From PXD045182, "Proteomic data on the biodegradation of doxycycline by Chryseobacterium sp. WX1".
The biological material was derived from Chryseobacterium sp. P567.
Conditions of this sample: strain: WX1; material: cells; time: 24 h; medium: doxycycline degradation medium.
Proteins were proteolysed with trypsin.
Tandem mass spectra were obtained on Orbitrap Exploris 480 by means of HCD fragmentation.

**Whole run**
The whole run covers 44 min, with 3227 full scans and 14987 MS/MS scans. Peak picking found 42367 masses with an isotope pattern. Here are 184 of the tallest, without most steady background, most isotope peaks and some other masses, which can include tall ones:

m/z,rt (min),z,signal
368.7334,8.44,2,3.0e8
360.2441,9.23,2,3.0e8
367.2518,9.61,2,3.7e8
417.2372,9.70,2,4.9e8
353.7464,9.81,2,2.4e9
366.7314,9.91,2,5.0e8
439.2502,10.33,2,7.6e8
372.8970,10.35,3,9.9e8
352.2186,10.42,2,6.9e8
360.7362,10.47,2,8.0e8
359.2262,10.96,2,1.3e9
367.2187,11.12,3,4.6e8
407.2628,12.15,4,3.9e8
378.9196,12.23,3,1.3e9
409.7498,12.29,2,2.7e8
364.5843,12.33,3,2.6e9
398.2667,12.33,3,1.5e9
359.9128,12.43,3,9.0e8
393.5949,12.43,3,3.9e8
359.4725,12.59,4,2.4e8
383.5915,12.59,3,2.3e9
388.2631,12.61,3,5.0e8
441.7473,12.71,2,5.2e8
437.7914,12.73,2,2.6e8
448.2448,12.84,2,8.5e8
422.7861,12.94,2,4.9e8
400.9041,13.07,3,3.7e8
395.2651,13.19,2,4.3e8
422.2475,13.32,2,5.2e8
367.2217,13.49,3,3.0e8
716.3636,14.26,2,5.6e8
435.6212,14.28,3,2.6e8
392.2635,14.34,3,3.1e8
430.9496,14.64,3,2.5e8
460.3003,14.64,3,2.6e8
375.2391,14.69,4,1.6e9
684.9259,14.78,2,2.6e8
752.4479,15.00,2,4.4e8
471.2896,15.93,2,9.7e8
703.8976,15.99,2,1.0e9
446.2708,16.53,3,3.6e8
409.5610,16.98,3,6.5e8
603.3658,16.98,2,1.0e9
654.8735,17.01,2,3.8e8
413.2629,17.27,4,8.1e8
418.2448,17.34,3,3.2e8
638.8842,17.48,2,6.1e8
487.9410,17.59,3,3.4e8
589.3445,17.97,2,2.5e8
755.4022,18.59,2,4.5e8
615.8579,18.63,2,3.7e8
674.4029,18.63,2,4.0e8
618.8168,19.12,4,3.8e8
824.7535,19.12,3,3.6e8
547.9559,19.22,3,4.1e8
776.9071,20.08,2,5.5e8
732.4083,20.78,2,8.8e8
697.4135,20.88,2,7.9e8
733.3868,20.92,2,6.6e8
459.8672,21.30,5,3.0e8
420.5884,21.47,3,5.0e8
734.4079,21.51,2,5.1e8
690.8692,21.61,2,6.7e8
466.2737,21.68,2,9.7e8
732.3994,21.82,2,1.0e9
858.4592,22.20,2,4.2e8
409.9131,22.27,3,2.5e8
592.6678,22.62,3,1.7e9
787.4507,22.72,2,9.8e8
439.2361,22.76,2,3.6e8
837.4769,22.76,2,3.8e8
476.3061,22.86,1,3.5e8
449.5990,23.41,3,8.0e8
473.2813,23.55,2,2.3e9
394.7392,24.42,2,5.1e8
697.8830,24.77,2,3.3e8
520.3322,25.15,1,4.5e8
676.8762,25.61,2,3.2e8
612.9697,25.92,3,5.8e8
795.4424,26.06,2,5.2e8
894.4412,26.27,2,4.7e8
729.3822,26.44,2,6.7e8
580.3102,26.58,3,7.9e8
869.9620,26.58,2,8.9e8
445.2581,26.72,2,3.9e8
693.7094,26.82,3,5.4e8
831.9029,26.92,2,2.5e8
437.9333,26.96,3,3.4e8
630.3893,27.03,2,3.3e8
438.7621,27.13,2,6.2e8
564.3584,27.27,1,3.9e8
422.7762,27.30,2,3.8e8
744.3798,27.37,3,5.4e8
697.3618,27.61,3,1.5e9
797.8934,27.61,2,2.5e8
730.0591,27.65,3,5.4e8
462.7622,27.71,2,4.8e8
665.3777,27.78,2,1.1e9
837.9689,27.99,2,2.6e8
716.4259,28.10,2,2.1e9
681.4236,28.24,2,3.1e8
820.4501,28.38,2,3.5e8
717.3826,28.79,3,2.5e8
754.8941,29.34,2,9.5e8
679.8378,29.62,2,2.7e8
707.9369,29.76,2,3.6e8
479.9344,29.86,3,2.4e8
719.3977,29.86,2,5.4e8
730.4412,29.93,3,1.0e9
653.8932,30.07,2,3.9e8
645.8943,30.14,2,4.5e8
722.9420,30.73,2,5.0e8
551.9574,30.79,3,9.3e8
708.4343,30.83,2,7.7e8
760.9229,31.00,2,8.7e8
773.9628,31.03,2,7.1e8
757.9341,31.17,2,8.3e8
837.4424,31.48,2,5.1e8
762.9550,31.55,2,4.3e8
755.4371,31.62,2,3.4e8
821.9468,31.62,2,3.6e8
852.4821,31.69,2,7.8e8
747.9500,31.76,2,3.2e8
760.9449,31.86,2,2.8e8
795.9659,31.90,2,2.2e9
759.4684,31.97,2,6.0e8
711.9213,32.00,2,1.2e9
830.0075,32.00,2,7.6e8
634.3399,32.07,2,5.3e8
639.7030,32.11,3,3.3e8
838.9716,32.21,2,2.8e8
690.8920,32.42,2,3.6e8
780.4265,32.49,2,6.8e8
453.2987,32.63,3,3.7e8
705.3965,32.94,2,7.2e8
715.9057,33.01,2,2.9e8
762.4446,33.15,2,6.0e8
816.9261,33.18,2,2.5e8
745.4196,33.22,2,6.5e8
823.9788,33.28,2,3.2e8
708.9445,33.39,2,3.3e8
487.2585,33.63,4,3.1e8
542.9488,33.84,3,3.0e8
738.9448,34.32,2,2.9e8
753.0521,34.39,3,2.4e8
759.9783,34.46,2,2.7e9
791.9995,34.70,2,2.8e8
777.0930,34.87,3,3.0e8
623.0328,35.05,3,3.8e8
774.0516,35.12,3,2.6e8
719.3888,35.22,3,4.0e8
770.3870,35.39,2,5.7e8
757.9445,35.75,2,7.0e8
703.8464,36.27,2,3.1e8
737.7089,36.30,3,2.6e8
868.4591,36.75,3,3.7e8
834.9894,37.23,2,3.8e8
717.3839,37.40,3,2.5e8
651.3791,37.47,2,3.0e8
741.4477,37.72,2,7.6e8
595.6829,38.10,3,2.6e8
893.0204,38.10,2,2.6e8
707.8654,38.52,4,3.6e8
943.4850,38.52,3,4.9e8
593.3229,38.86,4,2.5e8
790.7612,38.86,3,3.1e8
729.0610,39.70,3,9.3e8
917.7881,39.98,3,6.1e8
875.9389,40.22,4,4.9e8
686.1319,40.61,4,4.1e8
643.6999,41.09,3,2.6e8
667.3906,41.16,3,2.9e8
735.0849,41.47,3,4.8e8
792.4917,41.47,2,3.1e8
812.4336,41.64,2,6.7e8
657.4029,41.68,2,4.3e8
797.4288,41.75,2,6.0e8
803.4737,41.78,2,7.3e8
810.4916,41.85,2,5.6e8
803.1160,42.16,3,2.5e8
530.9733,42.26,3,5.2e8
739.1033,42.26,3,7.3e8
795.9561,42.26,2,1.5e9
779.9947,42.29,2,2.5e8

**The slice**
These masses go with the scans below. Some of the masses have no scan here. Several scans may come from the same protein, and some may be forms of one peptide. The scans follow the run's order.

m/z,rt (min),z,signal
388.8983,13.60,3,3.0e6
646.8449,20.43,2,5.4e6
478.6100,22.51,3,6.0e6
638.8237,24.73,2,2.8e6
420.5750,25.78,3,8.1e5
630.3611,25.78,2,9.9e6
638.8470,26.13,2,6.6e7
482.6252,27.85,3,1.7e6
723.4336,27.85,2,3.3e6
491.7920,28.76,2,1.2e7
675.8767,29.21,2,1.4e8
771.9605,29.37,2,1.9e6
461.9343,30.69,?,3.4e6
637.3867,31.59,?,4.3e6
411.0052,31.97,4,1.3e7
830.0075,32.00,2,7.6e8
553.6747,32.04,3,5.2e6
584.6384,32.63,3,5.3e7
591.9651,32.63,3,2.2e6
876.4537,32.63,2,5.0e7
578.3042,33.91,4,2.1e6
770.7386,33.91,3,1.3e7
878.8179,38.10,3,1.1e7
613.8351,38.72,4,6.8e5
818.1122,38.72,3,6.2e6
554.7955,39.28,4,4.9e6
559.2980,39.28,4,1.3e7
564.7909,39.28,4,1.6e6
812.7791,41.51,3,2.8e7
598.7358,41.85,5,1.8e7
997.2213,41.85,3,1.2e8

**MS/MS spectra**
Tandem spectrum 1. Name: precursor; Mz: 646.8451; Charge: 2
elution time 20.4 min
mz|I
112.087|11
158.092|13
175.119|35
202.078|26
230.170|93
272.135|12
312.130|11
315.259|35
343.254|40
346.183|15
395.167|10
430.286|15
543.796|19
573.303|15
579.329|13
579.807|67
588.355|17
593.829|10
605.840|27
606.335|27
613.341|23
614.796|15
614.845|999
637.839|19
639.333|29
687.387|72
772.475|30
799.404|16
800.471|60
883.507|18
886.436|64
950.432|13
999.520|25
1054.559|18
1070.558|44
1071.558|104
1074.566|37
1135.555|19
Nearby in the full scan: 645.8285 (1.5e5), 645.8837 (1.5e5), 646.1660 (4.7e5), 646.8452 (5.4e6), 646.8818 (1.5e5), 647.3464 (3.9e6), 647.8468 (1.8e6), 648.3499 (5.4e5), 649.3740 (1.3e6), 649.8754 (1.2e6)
Annotated peaks: 175.119 [y(1)], 346.183 [y(3)], 950.432 [y(9)], 343.254 [b(1)], 430.286 [b(2)], 687.387 [b(5)], 800.471 [b(6)], 158.092 [y(1)-NH3], 272.135 [y(2)-NH3], 613.341 [y(6)-CH4SO], 799.404 [y(8)-CH4SO], 886.436 [y(9)-CH4SO], 883.507 [b(7)-CH4SO], 315.259 [a(1)], 772.475 [a(6)], 614.845 [parent-CH4SO++], 637.839 [parent-H2O++], 112.087 [immonium R-NH3], 230.170 [cleaved tag]
Interpretation: (tmt)-LSGEALM(ox)GNR
ID confidence: secure
From: Uridylate kinase (pyrH, A0A411DTJ0, Chryseobacterium indologenes)

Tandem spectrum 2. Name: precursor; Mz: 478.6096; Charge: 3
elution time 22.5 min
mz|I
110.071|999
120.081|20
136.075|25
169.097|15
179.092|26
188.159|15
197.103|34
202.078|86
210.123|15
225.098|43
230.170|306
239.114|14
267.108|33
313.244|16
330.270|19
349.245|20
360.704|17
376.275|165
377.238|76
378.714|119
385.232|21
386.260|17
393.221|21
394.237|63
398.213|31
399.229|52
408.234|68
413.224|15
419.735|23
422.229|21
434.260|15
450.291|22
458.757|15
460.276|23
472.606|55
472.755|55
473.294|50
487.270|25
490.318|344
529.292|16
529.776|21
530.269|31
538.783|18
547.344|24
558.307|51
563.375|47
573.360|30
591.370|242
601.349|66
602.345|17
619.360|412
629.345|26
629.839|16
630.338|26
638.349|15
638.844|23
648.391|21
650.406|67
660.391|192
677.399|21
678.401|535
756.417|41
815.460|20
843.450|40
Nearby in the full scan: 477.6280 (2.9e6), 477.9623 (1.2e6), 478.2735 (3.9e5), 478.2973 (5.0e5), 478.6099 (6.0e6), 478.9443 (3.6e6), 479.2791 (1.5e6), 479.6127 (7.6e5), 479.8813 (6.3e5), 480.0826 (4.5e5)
Annotated peaks: 376.275 [y(1)], 490.318 [y(2)], 619.360 [y(3)], 756.417 [y(4)], 378.714 [y(4)++], 843.450 [y(5)], 422.229 [y(5)++], 529.292 [y(7)++], 377.238 [b(1)], 591.370 [b(3)], 678.401 [b(4)], 815.460 [b(5)], 408.234 [b(5)++], 472.755 [b(6)++], 529.776 [b(7)++], 473.294 [y(2)-NH3], 601.349 [y(3)-H2O], 413.224 [y(5)-H2O++], 460.276 [b(2)-H2O], 573.360 [b(3)-H2O], 660.391 [b(4)-H2O], 399.229 [b(5)-H2O++], 349.245 [a(1)], 450.291 [a(2)], 563.375 [a(3)], 650.406 [a(4)], 472.606 [parent-H2O+++], 197.103 [internal SH-CO], 225.098 [internal SH], 239.114 [internal HE-CO], 267.108 [internal HE], 110.071 [immonium H], 120.081 [immonium F], 230.170 [cleaved tag]
Interpretation: (tmt)-FTLSHENK(tmt)
ID confidence: secure
From: Uridylate kinase (pyrH, A0A411DTJ0, Chryseobacterium indologenes)

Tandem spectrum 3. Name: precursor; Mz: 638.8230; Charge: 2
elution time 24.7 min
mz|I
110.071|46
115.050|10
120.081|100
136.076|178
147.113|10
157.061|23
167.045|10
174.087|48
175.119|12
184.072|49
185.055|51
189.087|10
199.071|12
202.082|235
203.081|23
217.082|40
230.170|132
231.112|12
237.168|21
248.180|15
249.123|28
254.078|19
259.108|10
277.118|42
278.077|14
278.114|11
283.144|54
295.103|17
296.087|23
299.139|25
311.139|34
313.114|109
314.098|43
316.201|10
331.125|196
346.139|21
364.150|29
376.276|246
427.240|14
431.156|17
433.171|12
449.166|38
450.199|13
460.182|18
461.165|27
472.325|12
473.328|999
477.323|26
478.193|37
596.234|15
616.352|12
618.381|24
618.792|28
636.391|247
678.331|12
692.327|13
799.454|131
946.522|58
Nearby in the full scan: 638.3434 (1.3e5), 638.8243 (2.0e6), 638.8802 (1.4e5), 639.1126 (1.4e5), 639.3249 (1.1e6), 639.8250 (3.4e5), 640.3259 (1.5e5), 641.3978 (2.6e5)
Annotated peaks: 376.276 [y(1)], 473.328 [y(2)], 636.391 [y(3)], 799.454 [y(4)], 946.522 [y(5)], 202.082 [b(2)], 331.125 [b(3)], 478.193 [b(4)], 618.381 [y(3)-H2O], 184.072 [b(2)-H2O], 185.055 [b(2)-NH3], 313.114 [b(3)-H2O], 314.098 [b(3)-NH3], 460.182 [b(4)-H2O], 461.165 [b(4)-NH3], 174.087 [a(2)], 450.199 [a(4)], 189.087 [internal SE-CO], 199.071 [internal SE-H2O], 217.082 [internal SE], 249.123 [internal EF-CO], 259.108 [internal EF-H2O], 277.118 [internal EF], 283.144 [internal FY-CO], 311.139 [internal FY], 346.139 [internal SEF-H2O], 364.150 [internal SEF], 120.081 [immonium F], 136.076 [immonium Y], 230.170 [cleaved tag]
Interpretation: NSEFYYPK(tmt)
ID confidence: secure
From: DUF4919 domain-containing protein (EU348_01325, A0A411DHL5, Chryseobacterium indologenes)

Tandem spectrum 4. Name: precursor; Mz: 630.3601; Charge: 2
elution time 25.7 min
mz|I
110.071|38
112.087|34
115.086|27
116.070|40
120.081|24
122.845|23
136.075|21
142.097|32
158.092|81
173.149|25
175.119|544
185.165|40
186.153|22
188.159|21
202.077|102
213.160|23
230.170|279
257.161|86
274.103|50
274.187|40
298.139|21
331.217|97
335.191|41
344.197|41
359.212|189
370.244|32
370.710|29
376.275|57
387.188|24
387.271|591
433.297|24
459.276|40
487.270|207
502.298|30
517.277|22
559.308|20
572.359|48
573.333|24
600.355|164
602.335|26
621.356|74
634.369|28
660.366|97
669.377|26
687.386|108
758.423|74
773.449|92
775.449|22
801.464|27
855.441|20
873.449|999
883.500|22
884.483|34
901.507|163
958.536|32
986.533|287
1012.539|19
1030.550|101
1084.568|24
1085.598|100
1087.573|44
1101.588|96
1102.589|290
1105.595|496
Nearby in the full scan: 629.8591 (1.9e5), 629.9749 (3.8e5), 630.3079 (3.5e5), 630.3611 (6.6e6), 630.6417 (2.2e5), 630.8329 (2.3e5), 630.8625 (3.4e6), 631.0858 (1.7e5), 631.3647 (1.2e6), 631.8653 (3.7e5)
Annotated peaks: 175.119 [y(1)], 274.187 [y(2)], 387.271 [y(3)], 502.298 [y(4)], 573.333 [y(5)], 660.366 [y(6)], 773.449 [y(7)], 901.507 [y(8)], 359.212 [b(1)], 487.270 [b(2)], 600.355 [b(3)], 687.386 [b(4)], 758.423 [b(5)], 873.449 [b(6)], 986.533 [b(7)], 1085.598 [b(8)], 158.092 [y(1)-NH3], 257.161 [y(2)-NH3], 370.244 [y(3)-NH3], 883.500 [y(8)-H2O], 884.483 [y(8)-NH3], 669.377 [b(4)-H2O], 855.441 [b(6)-H2O], 331.217 [a(1)], 459.276 [a(2)], 572.359 [a(3)], 958.536 [a(7)], 621.356 [parent-H2O++], 185.165 [internal LV-CO], 213.160 [internal LV], 274.103 [internal SAD], 387.188 [internal LSAD], 112.087 [immonium R-NH3], 230.170 [cleaved tag]
Interpretation: (tmt)-EQLSADLVR
ID confidence: secure
From: Chaperone protein DnaK (dnaK, A0A411DJJ7, Chryseobacterium indologenes)

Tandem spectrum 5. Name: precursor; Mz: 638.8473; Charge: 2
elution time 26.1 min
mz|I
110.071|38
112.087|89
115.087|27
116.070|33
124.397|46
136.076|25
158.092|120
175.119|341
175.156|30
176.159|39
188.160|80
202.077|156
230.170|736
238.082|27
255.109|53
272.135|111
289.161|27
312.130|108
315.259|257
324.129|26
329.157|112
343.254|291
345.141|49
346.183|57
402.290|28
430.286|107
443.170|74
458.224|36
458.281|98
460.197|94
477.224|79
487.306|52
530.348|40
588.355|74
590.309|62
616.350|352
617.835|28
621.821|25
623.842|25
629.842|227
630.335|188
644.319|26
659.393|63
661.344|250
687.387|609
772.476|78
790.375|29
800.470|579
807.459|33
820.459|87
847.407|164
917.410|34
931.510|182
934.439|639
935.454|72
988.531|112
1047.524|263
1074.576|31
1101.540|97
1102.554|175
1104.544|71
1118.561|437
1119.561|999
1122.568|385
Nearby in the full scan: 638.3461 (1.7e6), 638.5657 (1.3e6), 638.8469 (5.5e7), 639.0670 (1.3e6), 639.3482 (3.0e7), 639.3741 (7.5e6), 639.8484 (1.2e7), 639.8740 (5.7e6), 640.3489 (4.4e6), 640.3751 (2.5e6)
Relative to scan 1, the neutral mass is about 16.00 Da lighter. The peaks in common include scan 1's b(1), b(2), b(5), b(6), y(1) and y(3). Shifted by that mass: that scan's y(9) to 934.439.
Annotated peaks: 175.119 [y(1)], 289.161 [y(2)], 346.183 [y(3)], 477.224 [y(4)], 590.309 [y(5)], 661.344 [y(6)], 847.407 [y(8)], 934.439 [y(9)], 343.254 [b(1)], 430.286 [b(2)], 487.306 [b(3)], 616.350 [b(4)], 687.387 [b(5)], 800.470 [b(6)], 931.510 [b(7)], 988.531 [b(8)], 158.092 [y(1)-NH3], 272.135 [y(2)-NH3], 329.157 [y(3)-NH3], 460.197 [y(4)-NH3], 644.319 [y(6)-NH3], 917.410 [y(9)-NH3], 315.259 [a(1)], 402.290 [a(2)], 588.355 [a(4)], 659.393 [a(5)], 772.476 [a(6)], 629.842 [parent-H2O++], 630.335 [parent-NH3++], 345.141 [internal SGEA], 112.087 [immonium R-NH3], 230.170 [cleaved tag]
Interpretation: (tmt)-LSGEALMGNR
ID confidence: secure
From: Uridylate kinase (pyrH, A0A411DTJ0, Chryseobacterium indologenes)

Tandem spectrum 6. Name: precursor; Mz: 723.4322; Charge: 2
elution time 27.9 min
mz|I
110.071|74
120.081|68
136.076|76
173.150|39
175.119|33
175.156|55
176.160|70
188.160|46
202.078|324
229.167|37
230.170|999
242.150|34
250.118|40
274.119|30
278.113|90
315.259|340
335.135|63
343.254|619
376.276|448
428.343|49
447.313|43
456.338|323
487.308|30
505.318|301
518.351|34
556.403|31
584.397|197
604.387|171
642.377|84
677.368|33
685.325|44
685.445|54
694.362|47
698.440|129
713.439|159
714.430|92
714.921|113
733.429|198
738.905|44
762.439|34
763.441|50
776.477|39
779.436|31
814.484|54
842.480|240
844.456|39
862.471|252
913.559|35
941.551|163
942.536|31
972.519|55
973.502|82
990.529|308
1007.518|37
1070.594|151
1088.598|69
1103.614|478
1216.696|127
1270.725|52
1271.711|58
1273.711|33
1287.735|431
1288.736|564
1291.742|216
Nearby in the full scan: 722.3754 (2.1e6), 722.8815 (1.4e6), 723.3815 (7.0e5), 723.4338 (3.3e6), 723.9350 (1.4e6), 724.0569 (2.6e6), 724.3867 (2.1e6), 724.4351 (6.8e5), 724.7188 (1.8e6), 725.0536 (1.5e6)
Annotated peaks: 376.276 [y(1)], 505.318 [y(2)], 604.387 [y(3)], 733.429 [y(4)], 862.471 [y(5)], 990.529 [y(6)], 1103.614 [y(7)], 343.254 [b(1)], 456.338 [b(2)], 584.397 [b(3)], 713.439 [b(4)], 842.480 [b(5)], 941.551 [b(6)], 1070.594 [b(7)], 487.308 [y(2)-H2O], 844.456 [y(5)-H2O], 972.519 [y(6)-H2O], 973.502 [y(6)-NH3], 315.259 [a(1)], 428.343 [a(2)], 556.403 [a(3)], 685.445 [a(4)], 814.484 [a(5)], 913.559 [a(6)], 714.430 [parent-H2O++], 714.921 [parent-NH3++], 242.150 [internal IQ], 230.170 [cleaved tag]
Interpretation: (tmt)-IIQEEVEK(tmt)
ID confidence: secure
From: Chaperone protein DnaK (dnaK, A0A411DJJ7, Chryseobacterium indologenes)

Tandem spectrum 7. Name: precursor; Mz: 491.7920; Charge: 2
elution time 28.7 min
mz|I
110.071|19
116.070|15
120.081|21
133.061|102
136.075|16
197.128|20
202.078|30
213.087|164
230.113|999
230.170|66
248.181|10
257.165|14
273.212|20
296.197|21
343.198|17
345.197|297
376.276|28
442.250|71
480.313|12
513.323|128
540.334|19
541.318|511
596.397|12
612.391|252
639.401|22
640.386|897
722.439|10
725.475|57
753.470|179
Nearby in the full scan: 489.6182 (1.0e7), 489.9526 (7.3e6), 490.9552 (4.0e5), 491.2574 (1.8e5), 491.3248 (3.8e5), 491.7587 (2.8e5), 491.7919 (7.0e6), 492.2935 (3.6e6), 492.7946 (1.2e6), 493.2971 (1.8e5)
Annotated peaks: 133.061 [y(1)], 230.113 [y(2)], 343.198 [y(3)], 345.197 [b(1)], 442.250 [b(2)], 541.318 [b(3)], 640.386 [b(4)], 753.470 [b(5)], 213.087 [y(2)-NH3], 513.323 [a(3)], 612.391 [a(4)], 725.475 [a(5)], 197.128 [internal PV], 296.197 [internal PVV], 230.170 [cleaved tag]
Interpretation: (tmt)-DPVVIPN
ID confidence: secure
From: Chaperone protein DnaK (dnaK, A0A411DJJ7, Chryseobacterium indologenes)

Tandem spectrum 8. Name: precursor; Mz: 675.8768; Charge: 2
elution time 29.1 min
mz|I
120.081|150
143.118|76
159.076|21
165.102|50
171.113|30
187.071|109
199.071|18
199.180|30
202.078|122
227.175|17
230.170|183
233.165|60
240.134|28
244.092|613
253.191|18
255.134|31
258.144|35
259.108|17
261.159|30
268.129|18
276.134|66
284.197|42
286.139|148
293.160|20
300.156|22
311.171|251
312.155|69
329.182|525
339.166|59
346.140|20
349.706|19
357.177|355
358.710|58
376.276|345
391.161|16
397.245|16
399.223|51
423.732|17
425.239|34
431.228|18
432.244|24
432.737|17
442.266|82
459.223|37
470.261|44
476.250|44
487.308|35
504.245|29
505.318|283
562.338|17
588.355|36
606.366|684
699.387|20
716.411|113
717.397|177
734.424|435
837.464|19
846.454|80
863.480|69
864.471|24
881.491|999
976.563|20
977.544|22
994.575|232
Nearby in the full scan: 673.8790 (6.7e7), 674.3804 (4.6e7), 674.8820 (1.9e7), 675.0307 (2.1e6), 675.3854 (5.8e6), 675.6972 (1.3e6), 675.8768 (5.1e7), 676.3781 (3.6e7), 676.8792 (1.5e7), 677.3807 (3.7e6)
Annotated peaks: 376.276 [y(1)], 505.318 [y(2)], 606.366 [y(3)], 734.424 [y(4)], 881.491 [y(5)], 994.575 [y(6)], 187.071 [b(2)], 244.092 [b(3)], 357.177 [b(4)], 470.261 [b(5)], 487.308 [y(2)-H2O], 588.355 [y(3)-H2O], 716.411 [y(4)-H2O], 717.397 [y(4)-NH3], 863.480 [y(5)-H2O], 864.471 [y(5)-NH3], 432.244 [y(5)-H2O++], 432.737 [y(5)-NH3++], 976.563 [y(6)-H2O], 977.544 [y(6)-NH3], 339.166 [b(4)-H2O], 159.076 [a(2)], 329.182 [a(4)], 442.266 [a(5)], 143.118 [internal GL-CO], 171.113 [internal GL], 199.180 [internal LI-CO], 227.175 [internal LI], 233.165 [internal IF-CO], 261.159 [internal IF], 276.134 [internal FQ], 284.197 [internal GLI], 286.139 [internal DGL], 399.223 [internal DGLI], 120.081 [immonium F], 230.170 [cleaved tag]
Interpretation: ADGLIFQTEK(tmt)
ID confidence: secure
From: Chaperone protein DnaK (dnaK, A0A411DJJ7, Chryseobacterium indologenes)

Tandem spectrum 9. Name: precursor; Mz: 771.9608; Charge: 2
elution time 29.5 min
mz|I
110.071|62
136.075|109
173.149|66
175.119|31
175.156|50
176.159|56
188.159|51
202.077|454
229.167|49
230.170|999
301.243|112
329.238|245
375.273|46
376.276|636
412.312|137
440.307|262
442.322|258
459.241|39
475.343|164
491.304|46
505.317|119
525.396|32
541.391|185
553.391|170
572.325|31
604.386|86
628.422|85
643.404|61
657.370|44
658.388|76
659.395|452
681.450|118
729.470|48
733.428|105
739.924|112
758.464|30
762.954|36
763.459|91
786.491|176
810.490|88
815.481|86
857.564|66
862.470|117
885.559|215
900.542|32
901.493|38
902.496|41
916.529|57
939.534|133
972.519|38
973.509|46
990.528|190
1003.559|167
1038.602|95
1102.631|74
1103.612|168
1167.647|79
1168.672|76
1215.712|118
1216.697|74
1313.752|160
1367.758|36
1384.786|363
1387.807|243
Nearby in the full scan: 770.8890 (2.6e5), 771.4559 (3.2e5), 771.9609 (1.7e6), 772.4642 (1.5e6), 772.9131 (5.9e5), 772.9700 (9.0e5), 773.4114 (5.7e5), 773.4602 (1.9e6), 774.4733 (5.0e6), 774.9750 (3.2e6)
Compared with scan 6, the neutral mass is about 97.06 Da heavier. The peaks in common include that scan's y(1), y(2), y(3), y(4), y(5), y(6) and y(7). Shifted by that mass: that scan's b(1) to 440.307 (b(2) here), b(2) to 553.391 (b(3) here), b(3) to 681.450 (b(4) here), b(4) to 810.490 (b(5) here), b(5) to 939.534 (b(6) here).
Annotated peaks: 376.276 [y(1)], 505.317 [y(2)], 604.386 [y(3)], 733.428 [y(4)], 862.470 [y(5)], 990.528 [y(6)], 1103.612 [y(7)], 1216.697 [y(8)], 440.307 [b(2)], 553.391 [b(3)], 681.450 [b(4)], 810.490 [b(5)], 939.534 [b(6)], 1038.602 [b(7)], 1167.647 [b(8)], 972.519 [y(6)-H2O], 973.509 [y(6)-NH3], 412.312 [a(2)], 525.396 [a(3)], 762.954 [parent-H2O++], 230.170 [cleaved tag]
Interpretation: (tmt)-PIIQEEVEK(tmt)
ID confidence: secure
From: Chaperone protein DnaK (dnaK, A0A411DJJ7, Chryseobacterium indologenes)

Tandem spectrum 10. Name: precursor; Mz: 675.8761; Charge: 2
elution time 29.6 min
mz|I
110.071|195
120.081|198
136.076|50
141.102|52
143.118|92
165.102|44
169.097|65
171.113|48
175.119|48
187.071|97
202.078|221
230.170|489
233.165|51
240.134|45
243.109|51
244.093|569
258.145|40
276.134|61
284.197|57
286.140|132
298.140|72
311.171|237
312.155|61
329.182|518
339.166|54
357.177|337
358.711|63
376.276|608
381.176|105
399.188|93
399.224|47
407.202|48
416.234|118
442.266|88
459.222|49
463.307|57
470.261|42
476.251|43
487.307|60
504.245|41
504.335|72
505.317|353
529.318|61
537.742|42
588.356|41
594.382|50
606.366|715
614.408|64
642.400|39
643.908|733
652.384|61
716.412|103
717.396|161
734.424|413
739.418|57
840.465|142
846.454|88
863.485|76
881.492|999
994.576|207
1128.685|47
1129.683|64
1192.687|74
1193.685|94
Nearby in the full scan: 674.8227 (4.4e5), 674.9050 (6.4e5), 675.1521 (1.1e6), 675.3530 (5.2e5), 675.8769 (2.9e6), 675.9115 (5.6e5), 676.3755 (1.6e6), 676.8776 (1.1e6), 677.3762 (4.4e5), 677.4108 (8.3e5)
The same precursor as scan 8. The peaks in common include that scan's b(4), b(5), y(1), y(2), y(3), y(4), y(5) and y(6).
Annotated peaks: 376.276 [y(1)], 505.317 [y(2)], 606.366 [y(3)], 734.424 [y(4)], 881.492 [y(5)], 994.576 [y(6)], 187.071 [b(2)], 244.093 [b(3)], 357.177 [b(4)], 470.261 [b(5)], 487.307 [y(2)-H2O], 588.356 [y(3)-H2O], 716.412 [y(4)-H2O], 717.396 [y(4)-NH3], 863.485 [y(5)-H2O], 339.166 [b(4)-H2O], 329.182 [a(4)], 442.266 [a(5)], 143.118 [internal GL-CO], 171.113 [internal GL], 276.134 [internal FQ], 284.197 [internal GLI], 286.140 [internal DGL], 399.224 [internal DGLI], 120.081 [immonium F], 230.170 [cleaved tag]
Interpretation: ADGLIFQTEK(tmt)
ID confidence: secure
From: Chaperone protein DnaK (dnaK, A0A411DJJ7, Chryseobacterium indologenes)

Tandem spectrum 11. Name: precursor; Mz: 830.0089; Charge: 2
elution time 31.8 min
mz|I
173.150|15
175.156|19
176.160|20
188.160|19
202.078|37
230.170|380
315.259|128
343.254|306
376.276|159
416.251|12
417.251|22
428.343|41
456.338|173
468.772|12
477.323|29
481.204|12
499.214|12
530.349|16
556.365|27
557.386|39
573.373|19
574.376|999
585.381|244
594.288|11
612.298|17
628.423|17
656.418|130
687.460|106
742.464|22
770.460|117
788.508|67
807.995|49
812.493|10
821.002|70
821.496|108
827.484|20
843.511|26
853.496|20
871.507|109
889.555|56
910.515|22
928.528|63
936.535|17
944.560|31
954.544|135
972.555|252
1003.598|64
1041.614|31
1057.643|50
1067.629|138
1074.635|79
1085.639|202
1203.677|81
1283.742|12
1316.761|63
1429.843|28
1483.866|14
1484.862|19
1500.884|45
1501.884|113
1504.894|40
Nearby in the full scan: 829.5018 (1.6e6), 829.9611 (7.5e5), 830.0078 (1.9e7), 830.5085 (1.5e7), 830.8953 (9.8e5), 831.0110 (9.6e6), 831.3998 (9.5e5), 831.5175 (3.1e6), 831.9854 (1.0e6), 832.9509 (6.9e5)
Annotated peaks: 376.276 [y(1)], 477.323 [y(2)], 574.376 [y(3)], 687.460 [y(4)], 788.508 [y(5)], 889.555 [y(6)], 1003.598 [y(7)], 1074.635 [y(8)], 1203.677 [y(9)], 1316.761 [y(10)], 343.254 [b(1)], 456.338 [b(2)], 585.381 [b(3)], 656.418 [b(4)], 770.460 [b(5)], 871.507 [b(6)], 972.555 [b(7)], 1085.639 [b(8)], 1283.742 [b(10)], 556.365 [y(3)-H2O], 853.496 [b(6)-H2O], 954.544 [b(7)-H2O], 1067.629 [b(8)-H2O], 315.259 [a(1)], 428.343 [a(2)], 557.386 [a(3)], 628.423 [a(4)], 742.464 [a(5)], 843.511 [a(6)], 944.560 [a(7)], 1057.643 [a(8)], 821.002 [parent-H2O++], 821.496 [parent-NH3++], 230.170 [cleaved tag]
Interpretation: (tmt)-LIEANTTIPTK(tmt)
ID confidence: secure
From: Chaperone protein DnaK (dnaK, A0A411DJJ7, Chryseobacterium indologenes)

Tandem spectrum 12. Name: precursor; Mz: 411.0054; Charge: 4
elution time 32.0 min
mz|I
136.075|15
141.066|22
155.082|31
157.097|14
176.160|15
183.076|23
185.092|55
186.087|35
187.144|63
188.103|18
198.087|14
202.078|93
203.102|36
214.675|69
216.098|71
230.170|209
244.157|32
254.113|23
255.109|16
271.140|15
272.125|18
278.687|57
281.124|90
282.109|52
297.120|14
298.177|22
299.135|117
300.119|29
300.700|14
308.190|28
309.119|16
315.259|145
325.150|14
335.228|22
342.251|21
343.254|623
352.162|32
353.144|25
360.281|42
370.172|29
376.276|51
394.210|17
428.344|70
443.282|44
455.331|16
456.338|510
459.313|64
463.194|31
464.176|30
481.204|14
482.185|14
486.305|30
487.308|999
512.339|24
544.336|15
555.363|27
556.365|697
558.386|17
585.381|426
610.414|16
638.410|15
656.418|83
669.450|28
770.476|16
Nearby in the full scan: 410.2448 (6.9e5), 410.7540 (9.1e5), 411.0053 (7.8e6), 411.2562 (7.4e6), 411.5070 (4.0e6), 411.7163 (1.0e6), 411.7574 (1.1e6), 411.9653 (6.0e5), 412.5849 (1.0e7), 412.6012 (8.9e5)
Compared with scan 11, the neutral mass is about 18.01 Da lighter. Shared peaks include that scan's b(1), b(2), b(3), b(4) and y(1). Shifted by that mass: scan 11's y(2) to 459.313, y(3) to 556.365, y(4) to 669.450.
Annotated peaks: 376.276 [y(1)], 459.313 [y(2)], 556.365 [y(3)], 278.687 [y(3)++], 669.450 [y(4)], 335.228 [y(4)++], 343.254 [b(1)], 456.338 [b(2)], 585.381 [b(3)], 656.418 [b(4)], 638.410 [b(4)-H2O], 315.259 [a(1)], 428.344 [a(2)], 185.092 [internal TT-H2O], 186.087 [internal AN], 188.103 [internal NT-CO], 198.087 [internal NT-H2O], 203.102 [internal TT], 216.098 [internal NT], 230.170 [cleaved tag]
Interpretation: (tmt)-LIEANTTIPT(-h2o)K(tmt)
ID confidence: probable
From: Chaperone protein DnaK (dnaK, A0A411DJJ7, Chryseobacterium indologenes)

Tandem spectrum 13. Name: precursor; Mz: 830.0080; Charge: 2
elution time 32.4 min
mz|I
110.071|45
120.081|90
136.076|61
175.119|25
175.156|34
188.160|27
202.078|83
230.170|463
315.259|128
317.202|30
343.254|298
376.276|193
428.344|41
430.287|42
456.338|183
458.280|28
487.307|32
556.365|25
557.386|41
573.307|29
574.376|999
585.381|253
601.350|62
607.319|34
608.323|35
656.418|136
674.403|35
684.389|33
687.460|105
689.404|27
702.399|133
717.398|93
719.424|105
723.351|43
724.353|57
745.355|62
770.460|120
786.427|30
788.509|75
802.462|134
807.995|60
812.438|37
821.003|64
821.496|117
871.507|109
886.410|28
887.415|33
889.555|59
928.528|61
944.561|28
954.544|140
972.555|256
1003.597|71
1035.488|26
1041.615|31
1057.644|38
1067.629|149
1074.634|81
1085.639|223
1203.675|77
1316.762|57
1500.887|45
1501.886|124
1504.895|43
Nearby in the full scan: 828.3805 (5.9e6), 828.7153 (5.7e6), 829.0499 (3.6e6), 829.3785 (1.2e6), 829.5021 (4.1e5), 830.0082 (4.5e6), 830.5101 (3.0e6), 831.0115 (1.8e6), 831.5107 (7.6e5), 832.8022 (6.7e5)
Same precursor as scan 11. Shared peaks include that scan's y(3), y(4), y(5), y(6), y(7), y(8), y(9) and y(10).
Annotated peaks: 376.276 [y(1)], 574.376 [y(3)], 687.460 [y(4)], 788.509 [y(5)], 889.555 [y(6)], 1003.597 [y(7)], 1074.634 [y(8)], 1203.675 [y(9)], 1316.762 [y(10)], 343.254 [b(1)], 456.338 [b(2)], 585.381 [b(3)], 656.418 [b(4)], 770.460 [b(5)], 871.507 [b(6)], 972.555 [b(7)], 1085.639 [b(8)], 556.365 [y(3)-H2O], 954.544 [b(7)-H2O], 1067.629 [b(8)-H2O], 315.259 [a(1)], 428.344 [a(2)], 557.386 [a(3)], 944.561 [a(7)], 1057.644 [a(8)], 821.003 [parent-H2O++], 821.496 [parent-NH3++], 230.170 [cleaved tag]
Interpretation: (tmt)-LIEANTTIPTK(tmt)
ID confidence: secure
From: Chaperone protein DnaK (dnaK, A0A411DJJ7, Chryseobacterium indologenes)

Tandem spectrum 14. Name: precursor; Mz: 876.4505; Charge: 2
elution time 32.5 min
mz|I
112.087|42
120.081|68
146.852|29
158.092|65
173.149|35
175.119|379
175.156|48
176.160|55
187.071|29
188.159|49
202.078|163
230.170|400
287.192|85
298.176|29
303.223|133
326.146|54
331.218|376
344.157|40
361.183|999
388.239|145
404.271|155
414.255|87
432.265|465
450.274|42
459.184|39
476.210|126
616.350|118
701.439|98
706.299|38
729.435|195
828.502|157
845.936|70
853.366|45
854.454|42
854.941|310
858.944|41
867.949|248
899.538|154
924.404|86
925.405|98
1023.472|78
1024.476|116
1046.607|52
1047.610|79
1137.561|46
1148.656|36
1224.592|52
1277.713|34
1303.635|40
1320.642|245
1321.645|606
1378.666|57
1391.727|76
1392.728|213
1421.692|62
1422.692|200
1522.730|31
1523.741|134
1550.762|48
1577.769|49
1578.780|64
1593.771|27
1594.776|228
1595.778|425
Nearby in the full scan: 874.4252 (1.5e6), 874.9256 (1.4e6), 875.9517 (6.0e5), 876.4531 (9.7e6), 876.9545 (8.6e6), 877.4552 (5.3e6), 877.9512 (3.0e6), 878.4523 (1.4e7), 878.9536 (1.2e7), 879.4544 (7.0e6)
Annotated peaks: 175.119 [y(1)], 361.183 [y(3)], 476.210 [y(4)], 706.299 [y(6)], 853.366 [y(7)], 924.404 [y(8)], 1023.472 [y(9)], 1320.642 [y(12)], 1421.692 [y(13)], 331.218 [b(1)], 432.265 [b(2)], 616.350 [b(4)], 729.435 [b(5)], 828.502 [b(6)], 899.538 [b(7)], 1046.607 [b(8)], 1391.727 [b(11)], 158.092 [y(1)-NH3], 344.157 [y(3)-NH3], 459.184 [y(4)-NH3], 414.255 [b(2)-H2O], 303.223 [a(1)], 404.271 [a(2)], 701.439 [a(5)], 187.071 [internal GE], 298.176 [internal PSI], 112.087 [immonium R-NH3], 120.081 [immonium F], 230.170 [cleaved tag], 925.405 [y(8) 13C]
Interpretation: (tmt)-TTPSIVAFTEDGER
ID confidence: secure
From: Chaperone protein DnaK (dnaK, A0A411DJJ7, Chryseobacterium indologenes)

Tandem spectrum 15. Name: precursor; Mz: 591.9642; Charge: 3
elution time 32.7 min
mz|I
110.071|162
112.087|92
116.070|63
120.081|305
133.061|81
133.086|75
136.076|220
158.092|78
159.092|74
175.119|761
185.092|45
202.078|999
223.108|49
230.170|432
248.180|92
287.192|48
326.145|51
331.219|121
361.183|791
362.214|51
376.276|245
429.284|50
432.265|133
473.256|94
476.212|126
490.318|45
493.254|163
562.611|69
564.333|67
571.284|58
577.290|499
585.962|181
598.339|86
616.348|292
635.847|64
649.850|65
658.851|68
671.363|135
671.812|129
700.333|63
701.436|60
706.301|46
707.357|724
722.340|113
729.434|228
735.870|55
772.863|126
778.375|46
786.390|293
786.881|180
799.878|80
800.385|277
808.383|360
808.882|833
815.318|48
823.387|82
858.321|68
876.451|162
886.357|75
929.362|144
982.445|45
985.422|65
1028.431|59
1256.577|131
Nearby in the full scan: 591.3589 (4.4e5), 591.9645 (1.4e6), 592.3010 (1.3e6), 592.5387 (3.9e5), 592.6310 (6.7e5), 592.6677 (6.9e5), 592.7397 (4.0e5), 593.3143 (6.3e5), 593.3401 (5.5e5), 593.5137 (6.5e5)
Compared with scan 14, this peptide measures about 21.98 Da heavier. The peaks in common include scan 14's b(1), b(2), b(4), b(5), y(1), y(3) and y(4).
Annotated peaks: 175.119 [y(1)], 361.183 [y(3)], 476.212 [y(4)], 671.812 [y(12)++], 722.340 [y(13)++], 331.219 [b(1)], 432.265 [b(2)], 616.348 [b(4)], 729.434 [b(5)], 158.092 [y(1)-NH3], 858.321 [y(7)-NH3], 929.362 [y(8)-NH3], 1028.431 [y(9)-NH3], 598.339 [b(4)-H2O], 701.436 [a(5)], 585.962 [parent-H2O+++], 112.087 [immonium R-NH3], 120.081 [immonium F], 230.170 [cleaved tag]
Interpretation: (tmt)-TTPSIVAFTEDGER with a sodium ion in place of a proton (+21.982 Da); the site is not settled
ID confidence: probable
From: Chaperone protein DnaK (dnaK, A0A411DJJ7, Chryseobacterium indologenes)

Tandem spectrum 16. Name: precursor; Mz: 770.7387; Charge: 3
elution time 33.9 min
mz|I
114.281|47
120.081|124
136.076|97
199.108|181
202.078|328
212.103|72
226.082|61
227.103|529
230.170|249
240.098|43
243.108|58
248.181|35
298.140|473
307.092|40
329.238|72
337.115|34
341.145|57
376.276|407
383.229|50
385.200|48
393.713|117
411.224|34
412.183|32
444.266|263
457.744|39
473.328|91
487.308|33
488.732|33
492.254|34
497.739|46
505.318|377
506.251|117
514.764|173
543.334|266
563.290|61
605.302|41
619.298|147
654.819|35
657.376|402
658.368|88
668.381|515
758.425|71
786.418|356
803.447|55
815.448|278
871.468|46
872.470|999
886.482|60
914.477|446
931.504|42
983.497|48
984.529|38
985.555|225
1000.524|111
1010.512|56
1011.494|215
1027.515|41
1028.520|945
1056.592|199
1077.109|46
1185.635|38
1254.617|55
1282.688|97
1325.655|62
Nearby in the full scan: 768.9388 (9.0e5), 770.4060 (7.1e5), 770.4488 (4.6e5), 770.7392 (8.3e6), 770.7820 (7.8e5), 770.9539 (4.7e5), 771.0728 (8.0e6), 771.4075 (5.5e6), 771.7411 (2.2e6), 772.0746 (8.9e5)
Annotated peaks: 376.276 [y(1)], 505.318 [y(2)], 668.381 [y(3)], 815.448 [y(4)], 872.470 [y(5)], 985.555 [y(6)], 1056.592 [y(7)], 1185.635 [y(8)], 1282.688 [y(9)], 329.238 [b(1)], 444.266 [b(2)], 543.334 [b(3)], 657.376 [b(4)], 786.418 [b(5)], 914.477 [b(6)], 1028.520 [b(7)], 1254.617 [b(9)], 1325.655 [b(10)], 487.308 [y(2)-H2O], 1010.512 [b(7)-H2O], 1011.494 [b(7)-NH3], 758.425 [a(5)], 886.482 [a(6)], 1000.524 [a(7)], 199.108 [internal PQ(deam)-CO], 212.103 [internal NP], 227.103 [internal PQ(deam)], 243.108 [internal QN], 298.140 [internal PQ(deam)A], 341.145 [internal NPQ(deam)], 411.224 [internal PQ(deam)AI], 412.183 [internal NPQ(deam)A], 120.081 [immonium F], 136.076 [immonium Y], 230.170 [cleaved tag]
Interpretation: (tmt)-VDVNEQNPQ(deam)AIGFYEK(tmt)
ID confidence: secure
From: GCN5 family acetyltransferase (AOB46_16055, A0A0N0ZX20, Chryseobacterium indologenes)

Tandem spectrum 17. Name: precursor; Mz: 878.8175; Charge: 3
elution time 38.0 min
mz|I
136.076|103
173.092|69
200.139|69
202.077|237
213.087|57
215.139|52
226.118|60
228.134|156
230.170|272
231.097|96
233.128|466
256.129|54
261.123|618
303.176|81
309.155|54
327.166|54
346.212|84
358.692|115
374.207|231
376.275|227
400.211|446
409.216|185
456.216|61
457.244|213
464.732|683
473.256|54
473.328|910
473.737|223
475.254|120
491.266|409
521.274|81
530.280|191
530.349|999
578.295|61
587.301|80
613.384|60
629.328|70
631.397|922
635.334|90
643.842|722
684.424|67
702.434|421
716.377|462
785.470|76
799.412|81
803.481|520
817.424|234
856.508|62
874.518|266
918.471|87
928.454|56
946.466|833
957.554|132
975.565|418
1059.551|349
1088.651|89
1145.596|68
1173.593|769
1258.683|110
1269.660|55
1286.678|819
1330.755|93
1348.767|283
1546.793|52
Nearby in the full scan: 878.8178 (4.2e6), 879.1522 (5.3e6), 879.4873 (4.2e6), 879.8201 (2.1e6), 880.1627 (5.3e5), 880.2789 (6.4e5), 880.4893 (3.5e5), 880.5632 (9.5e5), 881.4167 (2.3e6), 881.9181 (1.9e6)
Annotated peaks: 376.275 [y(1)], 473.328 [y(2)], 530.349 [y(3)], 631.397 [y(4)], 702.434 [y(5)], 803.481 [y(6)], 874.518 [y(7)], 975.565 [y(8)], 1088.651 [y(9)], 1348.767 [y(11)], 491.266 [b(3)], 716.377 [b(5)], 817.424 [b(6)], 946.466 [b(7)], 1059.551 [b(8)], 1173.593 [b(9)], 1286.678 [b(10)], 1546.793 [b(12)], 613.384 [y(4)-H2O], 684.424 [y(5)-H2O], 785.470 [y(6)-H2O], 856.508 [y(7)-H2O], 957.554 [y(8)-H2O], 1330.755 [y(11)-H2O], 473.256 [b(3)-H2O], 799.412 [b(6)-H2O], 928.454 [b(7)-H2O], 1269.660 [b(10)-NH3], 918.471 [a(7)], 1145.596 [a(9)], 1258.683 [a(10)], 173.092 [internal TA], 200.139 [internal IN-CO], 213.087 [internal TE-H2O], 215.139 [internal IT], 226.118 [internal PQ], 228.134 [internal IN], 231.097 [internal TE], 233.128 [internal PY-CO], 256.129 [internal TGP], 261.123 [internal PY], 309.155 [internal PQT-H2O], 327.166 [internal PQT], 374.207 [internal LPY], 475.254 [internal PYIT], 136.076 [immonium Y], 230.170 [cleaved tag]
Interpretation: (tmt)-SSSPQTEINLPYITATATGPK(tmt)
ID confidence: secure
From: Chaperone protein DnaK (dnaK, A0A411DJJ7, Chryseobacterium indologenes)

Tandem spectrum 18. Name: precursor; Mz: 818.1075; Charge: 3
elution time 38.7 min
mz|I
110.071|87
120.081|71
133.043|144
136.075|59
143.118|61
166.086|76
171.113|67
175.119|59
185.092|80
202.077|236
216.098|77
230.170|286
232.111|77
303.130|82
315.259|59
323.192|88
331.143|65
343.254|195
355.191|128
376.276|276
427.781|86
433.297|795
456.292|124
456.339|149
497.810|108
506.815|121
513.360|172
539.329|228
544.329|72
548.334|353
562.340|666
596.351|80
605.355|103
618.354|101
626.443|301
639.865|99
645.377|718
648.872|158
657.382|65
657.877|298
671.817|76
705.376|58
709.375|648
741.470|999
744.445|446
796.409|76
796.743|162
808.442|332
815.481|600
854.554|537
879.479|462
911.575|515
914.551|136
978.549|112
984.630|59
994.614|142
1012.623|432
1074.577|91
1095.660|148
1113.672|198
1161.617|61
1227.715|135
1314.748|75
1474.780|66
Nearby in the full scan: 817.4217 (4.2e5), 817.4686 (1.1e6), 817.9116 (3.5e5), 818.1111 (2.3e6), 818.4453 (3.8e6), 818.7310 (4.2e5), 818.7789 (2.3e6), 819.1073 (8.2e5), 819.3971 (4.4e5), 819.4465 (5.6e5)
Annotated peaks: 376.276 [y(1)], 433.297 [y(2)], 562.340 [y(3)], 709.375 [y(4)], 355.191 [y(4)++], 808.442 [y(5)], 879.479 [y(6)], 978.549 [y(7)], 343.254 [b(1)], 456.339 [b(2)], 513.360 [b(3)], 626.443 [b(4)], 741.470 [b(5)], 854.554 [b(6)], 911.575 [b(7)], 1012.623 [b(8)], 1113.672 [b(9)], 1227.715 [b(10)], 1314.748 [b(11)], 1474.780 [b(12)], 544.329 [y(3)-H2O], 645.377 [y(4)-CH4SO], 323.192 [y(4)-CH4SO++], 744.445 [y(5)-CH4SO], 815.481 [y(6)-CH4SO], 914.551 [y(7)-CH4SO], 1074.577 [y(8)-CH4SO], 1161.617 [y(9)-CH4SO], 994.614 [b(8)-H2O], 1095.660 [b(9)-H2O], 315.259 [a(1)], 984.630 [a(8)], 143.118 [internal IG-CO], 171.113 [internal IG], 216.098 [internal TN], 303.130 [internal TNS], 331.143 [internal C(cam)VA], 133.043 [immonium C(cam)], 230.170 [cleaved tag]
Interpretation: (tmt)-IIGIDLGTTNSC(cam)VAVM(ox)EGK(tmt)
ID confidence: secure
From: Chaperone protein DnaK (dnaK, A0A411DJJ7, Chryseobacterium indologenes)

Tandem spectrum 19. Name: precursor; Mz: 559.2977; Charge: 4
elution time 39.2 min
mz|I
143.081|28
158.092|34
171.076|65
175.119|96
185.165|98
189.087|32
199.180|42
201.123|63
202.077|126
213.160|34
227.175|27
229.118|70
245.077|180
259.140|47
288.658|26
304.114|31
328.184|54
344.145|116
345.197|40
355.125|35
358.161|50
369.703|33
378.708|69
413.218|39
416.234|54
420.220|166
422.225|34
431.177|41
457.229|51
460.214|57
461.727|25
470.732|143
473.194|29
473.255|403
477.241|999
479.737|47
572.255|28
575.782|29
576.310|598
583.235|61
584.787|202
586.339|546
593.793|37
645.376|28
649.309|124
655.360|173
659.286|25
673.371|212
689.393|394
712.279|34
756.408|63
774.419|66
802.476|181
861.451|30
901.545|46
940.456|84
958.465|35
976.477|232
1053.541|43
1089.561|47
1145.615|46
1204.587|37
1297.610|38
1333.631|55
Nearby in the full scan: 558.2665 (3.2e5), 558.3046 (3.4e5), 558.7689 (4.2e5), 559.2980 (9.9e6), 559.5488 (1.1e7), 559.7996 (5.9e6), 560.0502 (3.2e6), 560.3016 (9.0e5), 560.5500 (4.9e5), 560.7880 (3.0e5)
Annotated peaks: 175.119 [y(1)], 420.220 [y(4)], 477.241 [y(5)], 576.310 [y(6)], 288.658 [y(6)++], 689.393 [y(7)], 802.476 [y(8)], 901.545 [y(9)], 1145.615 [y(11)], 345.197 [b(1)], 416.234 [b(2)], 473.255 [b(3)], 586.339 [b(4)], 673.371 [b(5)], 774.419 [b(6)], 861.451 [b(7)], 976.477 [b(8)], 1089.561 [b(9)], 1204.587 [b(10)], 1333.631 [b(11)], 158.092 [y(1)-NH3], 259.140 [y(2)-NH3], 460.214 [y(5)-NH3], 655.360 [b(5)-H2O], 756.408 [b(6)-H2O], 958.465 [b(8)-H2O], 645.376 [a(5)], 171.076 [internal ST-H2O], 185.165 [internal VI-CO], 189.087 [internal ST], 199.180 [internal IL-CO], 201.123 [internal LS], 213.160 [internal VI], 227.175 [internal IL], 229.118 [internal DI], 245.077 [internal DE], 304.114 [internal TSD], 344.145 [internal DID], 358.161 [internal IDE], 431.177 [internal SDID], 457.229 [internal IDEV]
Interpretation: (tmt)-DAGLSTSDIDEVILVGGSTR
ID confidence: secure
From: Chaperone protein DnaK (dnaK, A0A411DJJ7, Chryseobacterium indologenes)

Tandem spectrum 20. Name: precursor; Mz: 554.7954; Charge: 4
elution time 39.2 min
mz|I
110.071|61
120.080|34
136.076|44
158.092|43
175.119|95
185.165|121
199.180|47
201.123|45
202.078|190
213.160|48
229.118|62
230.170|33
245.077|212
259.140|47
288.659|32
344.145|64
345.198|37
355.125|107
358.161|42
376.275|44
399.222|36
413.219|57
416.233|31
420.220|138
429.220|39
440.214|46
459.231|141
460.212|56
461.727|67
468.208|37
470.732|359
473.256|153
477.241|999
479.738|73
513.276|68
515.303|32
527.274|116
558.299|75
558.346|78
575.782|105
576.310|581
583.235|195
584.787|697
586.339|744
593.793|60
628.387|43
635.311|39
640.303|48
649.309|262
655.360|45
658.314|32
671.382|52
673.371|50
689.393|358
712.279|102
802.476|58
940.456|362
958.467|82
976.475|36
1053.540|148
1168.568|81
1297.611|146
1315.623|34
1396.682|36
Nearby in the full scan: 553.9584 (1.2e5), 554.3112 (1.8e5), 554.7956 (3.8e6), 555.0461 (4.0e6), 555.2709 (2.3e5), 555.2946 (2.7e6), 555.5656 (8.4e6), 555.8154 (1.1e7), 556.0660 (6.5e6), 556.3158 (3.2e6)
Annotated peaks: 175.119 [y(1)], 420.220 [y(4)], 477.241 [y(5)], 576.310 [y(6)], 288.659 [y(6)++], 689.393 [y(7)], 802.476 [y(8)], 345.198 [b(1)], 416.233 [b(2)], 473.256 [b(3)], 586.339 [b(4)], 673.371 [b(5)], 958.467 [b(8)], 1315.623 [b(11)], 158.092 [y(1)-NH3], 259.140 [y(2)-NH3], 459.231 [y(5)-H2O], 460.212 [y(5)-NH3], 558.299 [y(6)-H2O], 671.382 [y(7)-H2O], 655.360 [b(5)-H2O], 940.456 [b(8)-H2O], 1053.540 [b(9)-H2O], 1168.568 [b(10)-H2O], 1297.611 [b(11)-H2O], 1396.682 [b(12)-H2O], 558.346 [a(4)], 185.165 [internal VI-CO], 201.123 [internal LS], 213.160 [internal VI], 229.118 [internal DI], 245.077 [internal DE], 344.145 [internal DID], 358.161 [internal IDE], 230.170 [cleaved tag]
Interpretation: (tmt)-DAGLST(-h2o)SDIDEVILVGGSTR
ID confidence: uncertain
Not ruled out: (tmt)-DAGLSTS(-h2o)DIDEVILVGGSTR (outside chance); (tmt)-DAGLSTSD(-h2o)IDEVILVGGSTR (outside chance)
From: Chaperone protein DnaK (dnaK, A0A411DJJ7, Chryseobacterium indologenes)

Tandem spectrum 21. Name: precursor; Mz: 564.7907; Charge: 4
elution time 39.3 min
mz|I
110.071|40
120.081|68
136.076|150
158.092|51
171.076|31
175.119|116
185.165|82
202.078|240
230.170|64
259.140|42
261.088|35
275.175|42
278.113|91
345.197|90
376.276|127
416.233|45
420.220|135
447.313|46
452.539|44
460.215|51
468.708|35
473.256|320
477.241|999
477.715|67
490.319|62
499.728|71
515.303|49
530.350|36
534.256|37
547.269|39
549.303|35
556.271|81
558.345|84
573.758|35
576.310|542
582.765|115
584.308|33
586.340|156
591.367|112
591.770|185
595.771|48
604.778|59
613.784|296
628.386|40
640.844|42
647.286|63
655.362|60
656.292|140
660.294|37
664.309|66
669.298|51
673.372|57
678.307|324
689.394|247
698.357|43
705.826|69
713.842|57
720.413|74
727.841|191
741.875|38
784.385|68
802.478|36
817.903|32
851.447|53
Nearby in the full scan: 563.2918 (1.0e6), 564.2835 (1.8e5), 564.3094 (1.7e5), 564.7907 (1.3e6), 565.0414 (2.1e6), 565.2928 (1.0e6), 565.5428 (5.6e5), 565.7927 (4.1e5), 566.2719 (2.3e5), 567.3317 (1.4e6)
Relative to scan 19, this peptide measures about 21.97 Da heavier. Recurring here: scan 19's b(4), b(5), y(1), y(4), y(5), y(6), y(7) and y(8).
Annotated peaks: 175.119 [y(1)], 420.220 [y(4)], 477.241 [y(5)], 576.310 [y(6)], 689.394 [y(7)], 802.478 [y(8)], 584.308 [y(11)++], 640.844 [y(12)++], 698.357 [y(13)++], 741.875 [y(14)++], 345.197 [b(1)], 416.233 [b(2)], 473.256 [b(3)], 586.340 [b(4)], 673.372 [b(5)], 158.092 [y(1)-NH3], 259.140 [y(2)-NH3], 460.215 [y(5)-NH3], 655.362 [b(5)-H2O], 558.345 [a(4)], 230.170 [cleaved tag]
Interpretation: (tmt)-DAGLSTSDIDEVILVGGSTR + a sodium ion in place of a proton (+21.982 Da) (site open)
ID confidence: probable
From: Chaperone protein DnaK (dnaK, A0A411DJJ7, Chryseobacterium indologenes)

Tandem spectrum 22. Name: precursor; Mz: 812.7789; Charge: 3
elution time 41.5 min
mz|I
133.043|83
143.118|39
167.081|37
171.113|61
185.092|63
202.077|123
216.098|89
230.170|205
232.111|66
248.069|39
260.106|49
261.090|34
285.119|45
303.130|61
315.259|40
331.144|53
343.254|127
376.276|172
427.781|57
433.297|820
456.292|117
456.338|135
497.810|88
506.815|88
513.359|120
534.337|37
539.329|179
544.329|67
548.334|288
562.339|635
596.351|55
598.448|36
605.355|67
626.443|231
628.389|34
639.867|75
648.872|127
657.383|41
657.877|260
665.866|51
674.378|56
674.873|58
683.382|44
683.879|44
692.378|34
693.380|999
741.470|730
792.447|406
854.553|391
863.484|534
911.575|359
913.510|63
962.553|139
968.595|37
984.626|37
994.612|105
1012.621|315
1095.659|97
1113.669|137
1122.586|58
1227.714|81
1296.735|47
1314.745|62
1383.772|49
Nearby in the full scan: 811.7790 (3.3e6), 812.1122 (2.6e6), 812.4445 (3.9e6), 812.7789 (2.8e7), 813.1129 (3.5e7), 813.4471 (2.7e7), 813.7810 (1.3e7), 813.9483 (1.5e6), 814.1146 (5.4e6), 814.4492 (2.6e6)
Compared with scan 18, the neutral mass is about 15.99 Da lighter. Shared peaks include scan 18's b(7), b(8), b(9), b(10), b(11), y(1), y(2) and y(3). Moved by the same mass: that scan's y(4) to 693.380, y(5) to 792.447, y(6) to 863.484, y(7) to 962.553.
Annotated peaks: 376.276 [y(1)], 433.297 [y(2)], 562.339 [y(3)], 693.380 [y(4)], 792.447 [y(5)], 863.484 [y(6)], 962.553 [y(7)], 1122.586 [y(8)], 343.254 [b(1)], 456.338 [b(2)], 513.359 [b(3)], 626.443 [b(4)], 741.470 [b(5)], 854.553 [b(6)], 911.575 [b(7)], 1012.621 [b(8)], 1113.669 [b(9)], 1227.714 [b(10)], 1314.745 [b(11)], 544.329 [y(3)-H2O], 994.612 [b(8)-H2O], 1095.659 [b(9)-H2O], 1296.735 [b(11)-H2O], 315.259 [a(1)], 598.448 [a(4)], 984.626 [a(8)], 143.118 [internal IG-CO], 171.113 [internal IG], 216.098 [internal TN], 232.111 [internal C(cam)V-CO], 248.069 [internal SC(cam)], 260.106 [internal C(cam)V], 261.090 [internal ME], 285.119 [internal TNS-H2O], 303.130 [internal TNS], 331.144 [internal C(cam)VA], 133.043 [immonium C(cam)], 230.170 [cleaved tag]
Interpretation: (tmt)-IIGIDLGTTNSC(cam)VAVMEGK(tmt)
ID confidence: secure
From: Chaperone protein DnaK (dnaK, A0A411DJJ7, Chryseobacterium indologenes)

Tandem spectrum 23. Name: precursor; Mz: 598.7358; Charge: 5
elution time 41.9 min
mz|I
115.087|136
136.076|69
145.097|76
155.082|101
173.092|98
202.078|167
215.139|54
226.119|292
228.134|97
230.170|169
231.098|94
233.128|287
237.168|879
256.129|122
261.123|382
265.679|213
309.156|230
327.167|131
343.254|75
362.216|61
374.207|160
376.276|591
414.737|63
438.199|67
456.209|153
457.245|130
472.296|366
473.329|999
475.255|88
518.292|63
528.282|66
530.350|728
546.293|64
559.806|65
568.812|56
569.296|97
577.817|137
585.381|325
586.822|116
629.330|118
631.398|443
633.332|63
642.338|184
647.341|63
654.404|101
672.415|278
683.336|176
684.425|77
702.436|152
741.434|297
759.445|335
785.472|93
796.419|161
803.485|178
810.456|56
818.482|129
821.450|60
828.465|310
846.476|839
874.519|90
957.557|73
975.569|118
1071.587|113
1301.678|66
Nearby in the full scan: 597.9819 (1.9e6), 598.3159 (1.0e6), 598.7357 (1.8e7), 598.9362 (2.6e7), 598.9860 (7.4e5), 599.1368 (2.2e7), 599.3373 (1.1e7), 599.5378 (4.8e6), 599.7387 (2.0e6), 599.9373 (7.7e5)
Compared with scan 17, the neutral mass is about 355.21 Da heavier. Recurring here: scan 17's y(1), y(2), y(3), y(4), y(5), y(6), y(7) and y(8). Shifted by that mass: scan 17's b(3) to 846.476 (b(6) here), b(5) to 1071.587 (b(8) here), b(7) to 1301.678 (b(10) here).
Annotated peaks: 376.276 [y(1)], 473.329 [y(2)], 237.168 [y(2)++], 530.350 [y(3)], 265.679 [y(3)++], 631.398 [y(4)], 702.436 [y(5)], 803.485 [y(6)], 874.519 [y(7)], 975.569 [y(8)], 343.254 [b(1)], 472.296 [b(2)], 585.381 [b(3)], 672.415 [b(4)], 759.445 [b(5)], 846.476 [b(6)], 1071.587 [b(8)], 1301.678 [b(10)], 684.425 [y(5)-H2O], 785.472 [y(6)-H2O], 957.557 [y(8)-H2O], 654.404 [b(4)-H2O], 741.434 [b(5)-H2O], 828.465 [b(6)-H2O], 818.482 [a(6)], 145.097 [internal TA-CO], 155.082 [internal GP], 173.092 [internal TA], 215.139 [internal IT], 226.119 [internal PQ], 228.134 [internal IN], 231.098 [internal TE], 233.128 [internal PY-CO], 256.129 [internal TGP], 261.123 [internal PY], 309.156 [internal PQT-H2O], 327.167 [internal PQT], 374.207 [internal LPY], 456.209 [internal PQTE], 475.255 [internal PYIT], 546.293 [internal PYITA], 569.296 [internal PQTEI], 647.341 [internal PYITAT], 683.336 [internal PQTEIN], 136.076 [immonium Y], 230.170 [cleaved tag]
Interpretation: (tmt)-IELSSSPQTEINLPYITATATGPK(tmt)
ID confidence: secure
From: Chaperone protein DnaK (dnaK, A0A411DJJ7, Chryseobacterium indologenes)

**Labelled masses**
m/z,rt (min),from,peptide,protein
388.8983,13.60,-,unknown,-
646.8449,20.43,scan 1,(tmt)-LSGEALM(ox)GNR,pyrH
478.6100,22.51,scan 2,(tmt)-FTLSHENK(tmt),pyrH
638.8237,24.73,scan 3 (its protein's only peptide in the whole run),NSEFYYPK(tmt),DUF4919 domain-containing protein (A0A411DHL5) (rests on one peptide)
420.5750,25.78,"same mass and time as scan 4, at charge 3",(tmt)-EQLSADLVR,dnaK
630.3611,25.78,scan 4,(tmt)-EQLSADLVR,dnaK
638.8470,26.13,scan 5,(tmt)-LSGEALMGNR,pyrH
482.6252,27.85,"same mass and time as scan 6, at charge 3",(tmt)-IIQEEVEK(tmt),dnaK
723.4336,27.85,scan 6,(tmt)-IIQEEVEK(tmt),dnaK
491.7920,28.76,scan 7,(tmt)-DPVVIPN,dnaK
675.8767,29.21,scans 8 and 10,ADGLIFQTEK(tmt),dnaK
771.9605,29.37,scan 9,(tmt)-PIIQEEVEK(tmt),dnaK
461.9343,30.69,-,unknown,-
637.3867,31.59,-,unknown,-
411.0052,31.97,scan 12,(tmt)-LIEANTTIPT(-h2o)K(tmt),dnaK
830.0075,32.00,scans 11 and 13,(tmt)-LIEANTTIPTK(tmt),dnaK
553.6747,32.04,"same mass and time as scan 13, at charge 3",(tmt)-LIEANTTIPTK(tmt),dnaK
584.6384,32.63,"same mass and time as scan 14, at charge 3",(tmt)-TTPSIVAFTEDGER,dnaK
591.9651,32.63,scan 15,(tmt)-TTPSIVAFTEDGER + a sodium ion in place of a proton (+21.982 Da) (site open),dnaK
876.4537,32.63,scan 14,(tmt)-TTPSIVAFTEDGER,dnaK
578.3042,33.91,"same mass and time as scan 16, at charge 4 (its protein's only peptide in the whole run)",(tmt)-VDVNEQNPQ(deam)AIGFYEK(tmt),GCN5 family acetyltransferase (A0A0N0ZX20) (rests on one peptide)
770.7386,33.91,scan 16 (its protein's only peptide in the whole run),(tmt)-VDVNEQNPQ(deam)AIGFYEK(tmt),GCN5 family acetyltransferase (A0A0N0ZX20) (rests on one peptide)
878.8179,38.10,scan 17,(tmt)-SSSPQTEINLPYITATATGPK(tmt),dnaK
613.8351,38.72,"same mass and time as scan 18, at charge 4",(tmt)-IIGIDLGTTNSC(cam)VAVM(ox)EGK(tmt),dnaK
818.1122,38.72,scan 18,(tmt)-IIGIDLGTTNSC(cam)VAVM(ox)EGK(tmt),dnaK
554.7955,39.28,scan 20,(tmt)-DAGLST(-h2o)SDIDEVILVGGSTR (site uncertain),dnaK
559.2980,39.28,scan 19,(tmt)-DAGLSTSDIDEVILVGGSTR,dnaK
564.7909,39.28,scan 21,(tmt)-DAGLSTSDIDEVILVGGSTR with a sodium ion in place of a proton (+21.982 Da) (unlocalised),dnaK
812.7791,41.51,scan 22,(tmt)-IIGIDLGTTNSC(cam)VAVMEGK(tmt),dnaK
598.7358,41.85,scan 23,(tmt)-IELSSSPQTEINLPYITATATGPK(tmt),dnaK
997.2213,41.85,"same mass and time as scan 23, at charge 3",(tmt)-IELSSSPQTEINLPYITATATGPK(tmt),dnaK

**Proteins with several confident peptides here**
- Scans 1, 2 and 5: 2 peptides of Uridylate kinase (pyrH, A0A411DTJ0, Chryseobacterium indologenes). These scans cover residues 10-19 and 199-206 of its 235 residues.
- Scans 4, 6, 7, 8, 9, 10, 11, 12, 13, 14, 15, 17, 18, 19, 20, 21, 22 and 23: 11 peptides of Chaperone protein DnaK (dnaK, A0A411DJJ7, Chryseobacterium indologenes). These scans cover residues 4-29, 35-48, 265-288, 300-308, 320-339, 341-349, 405-415 and 533-542 of its 632 residues.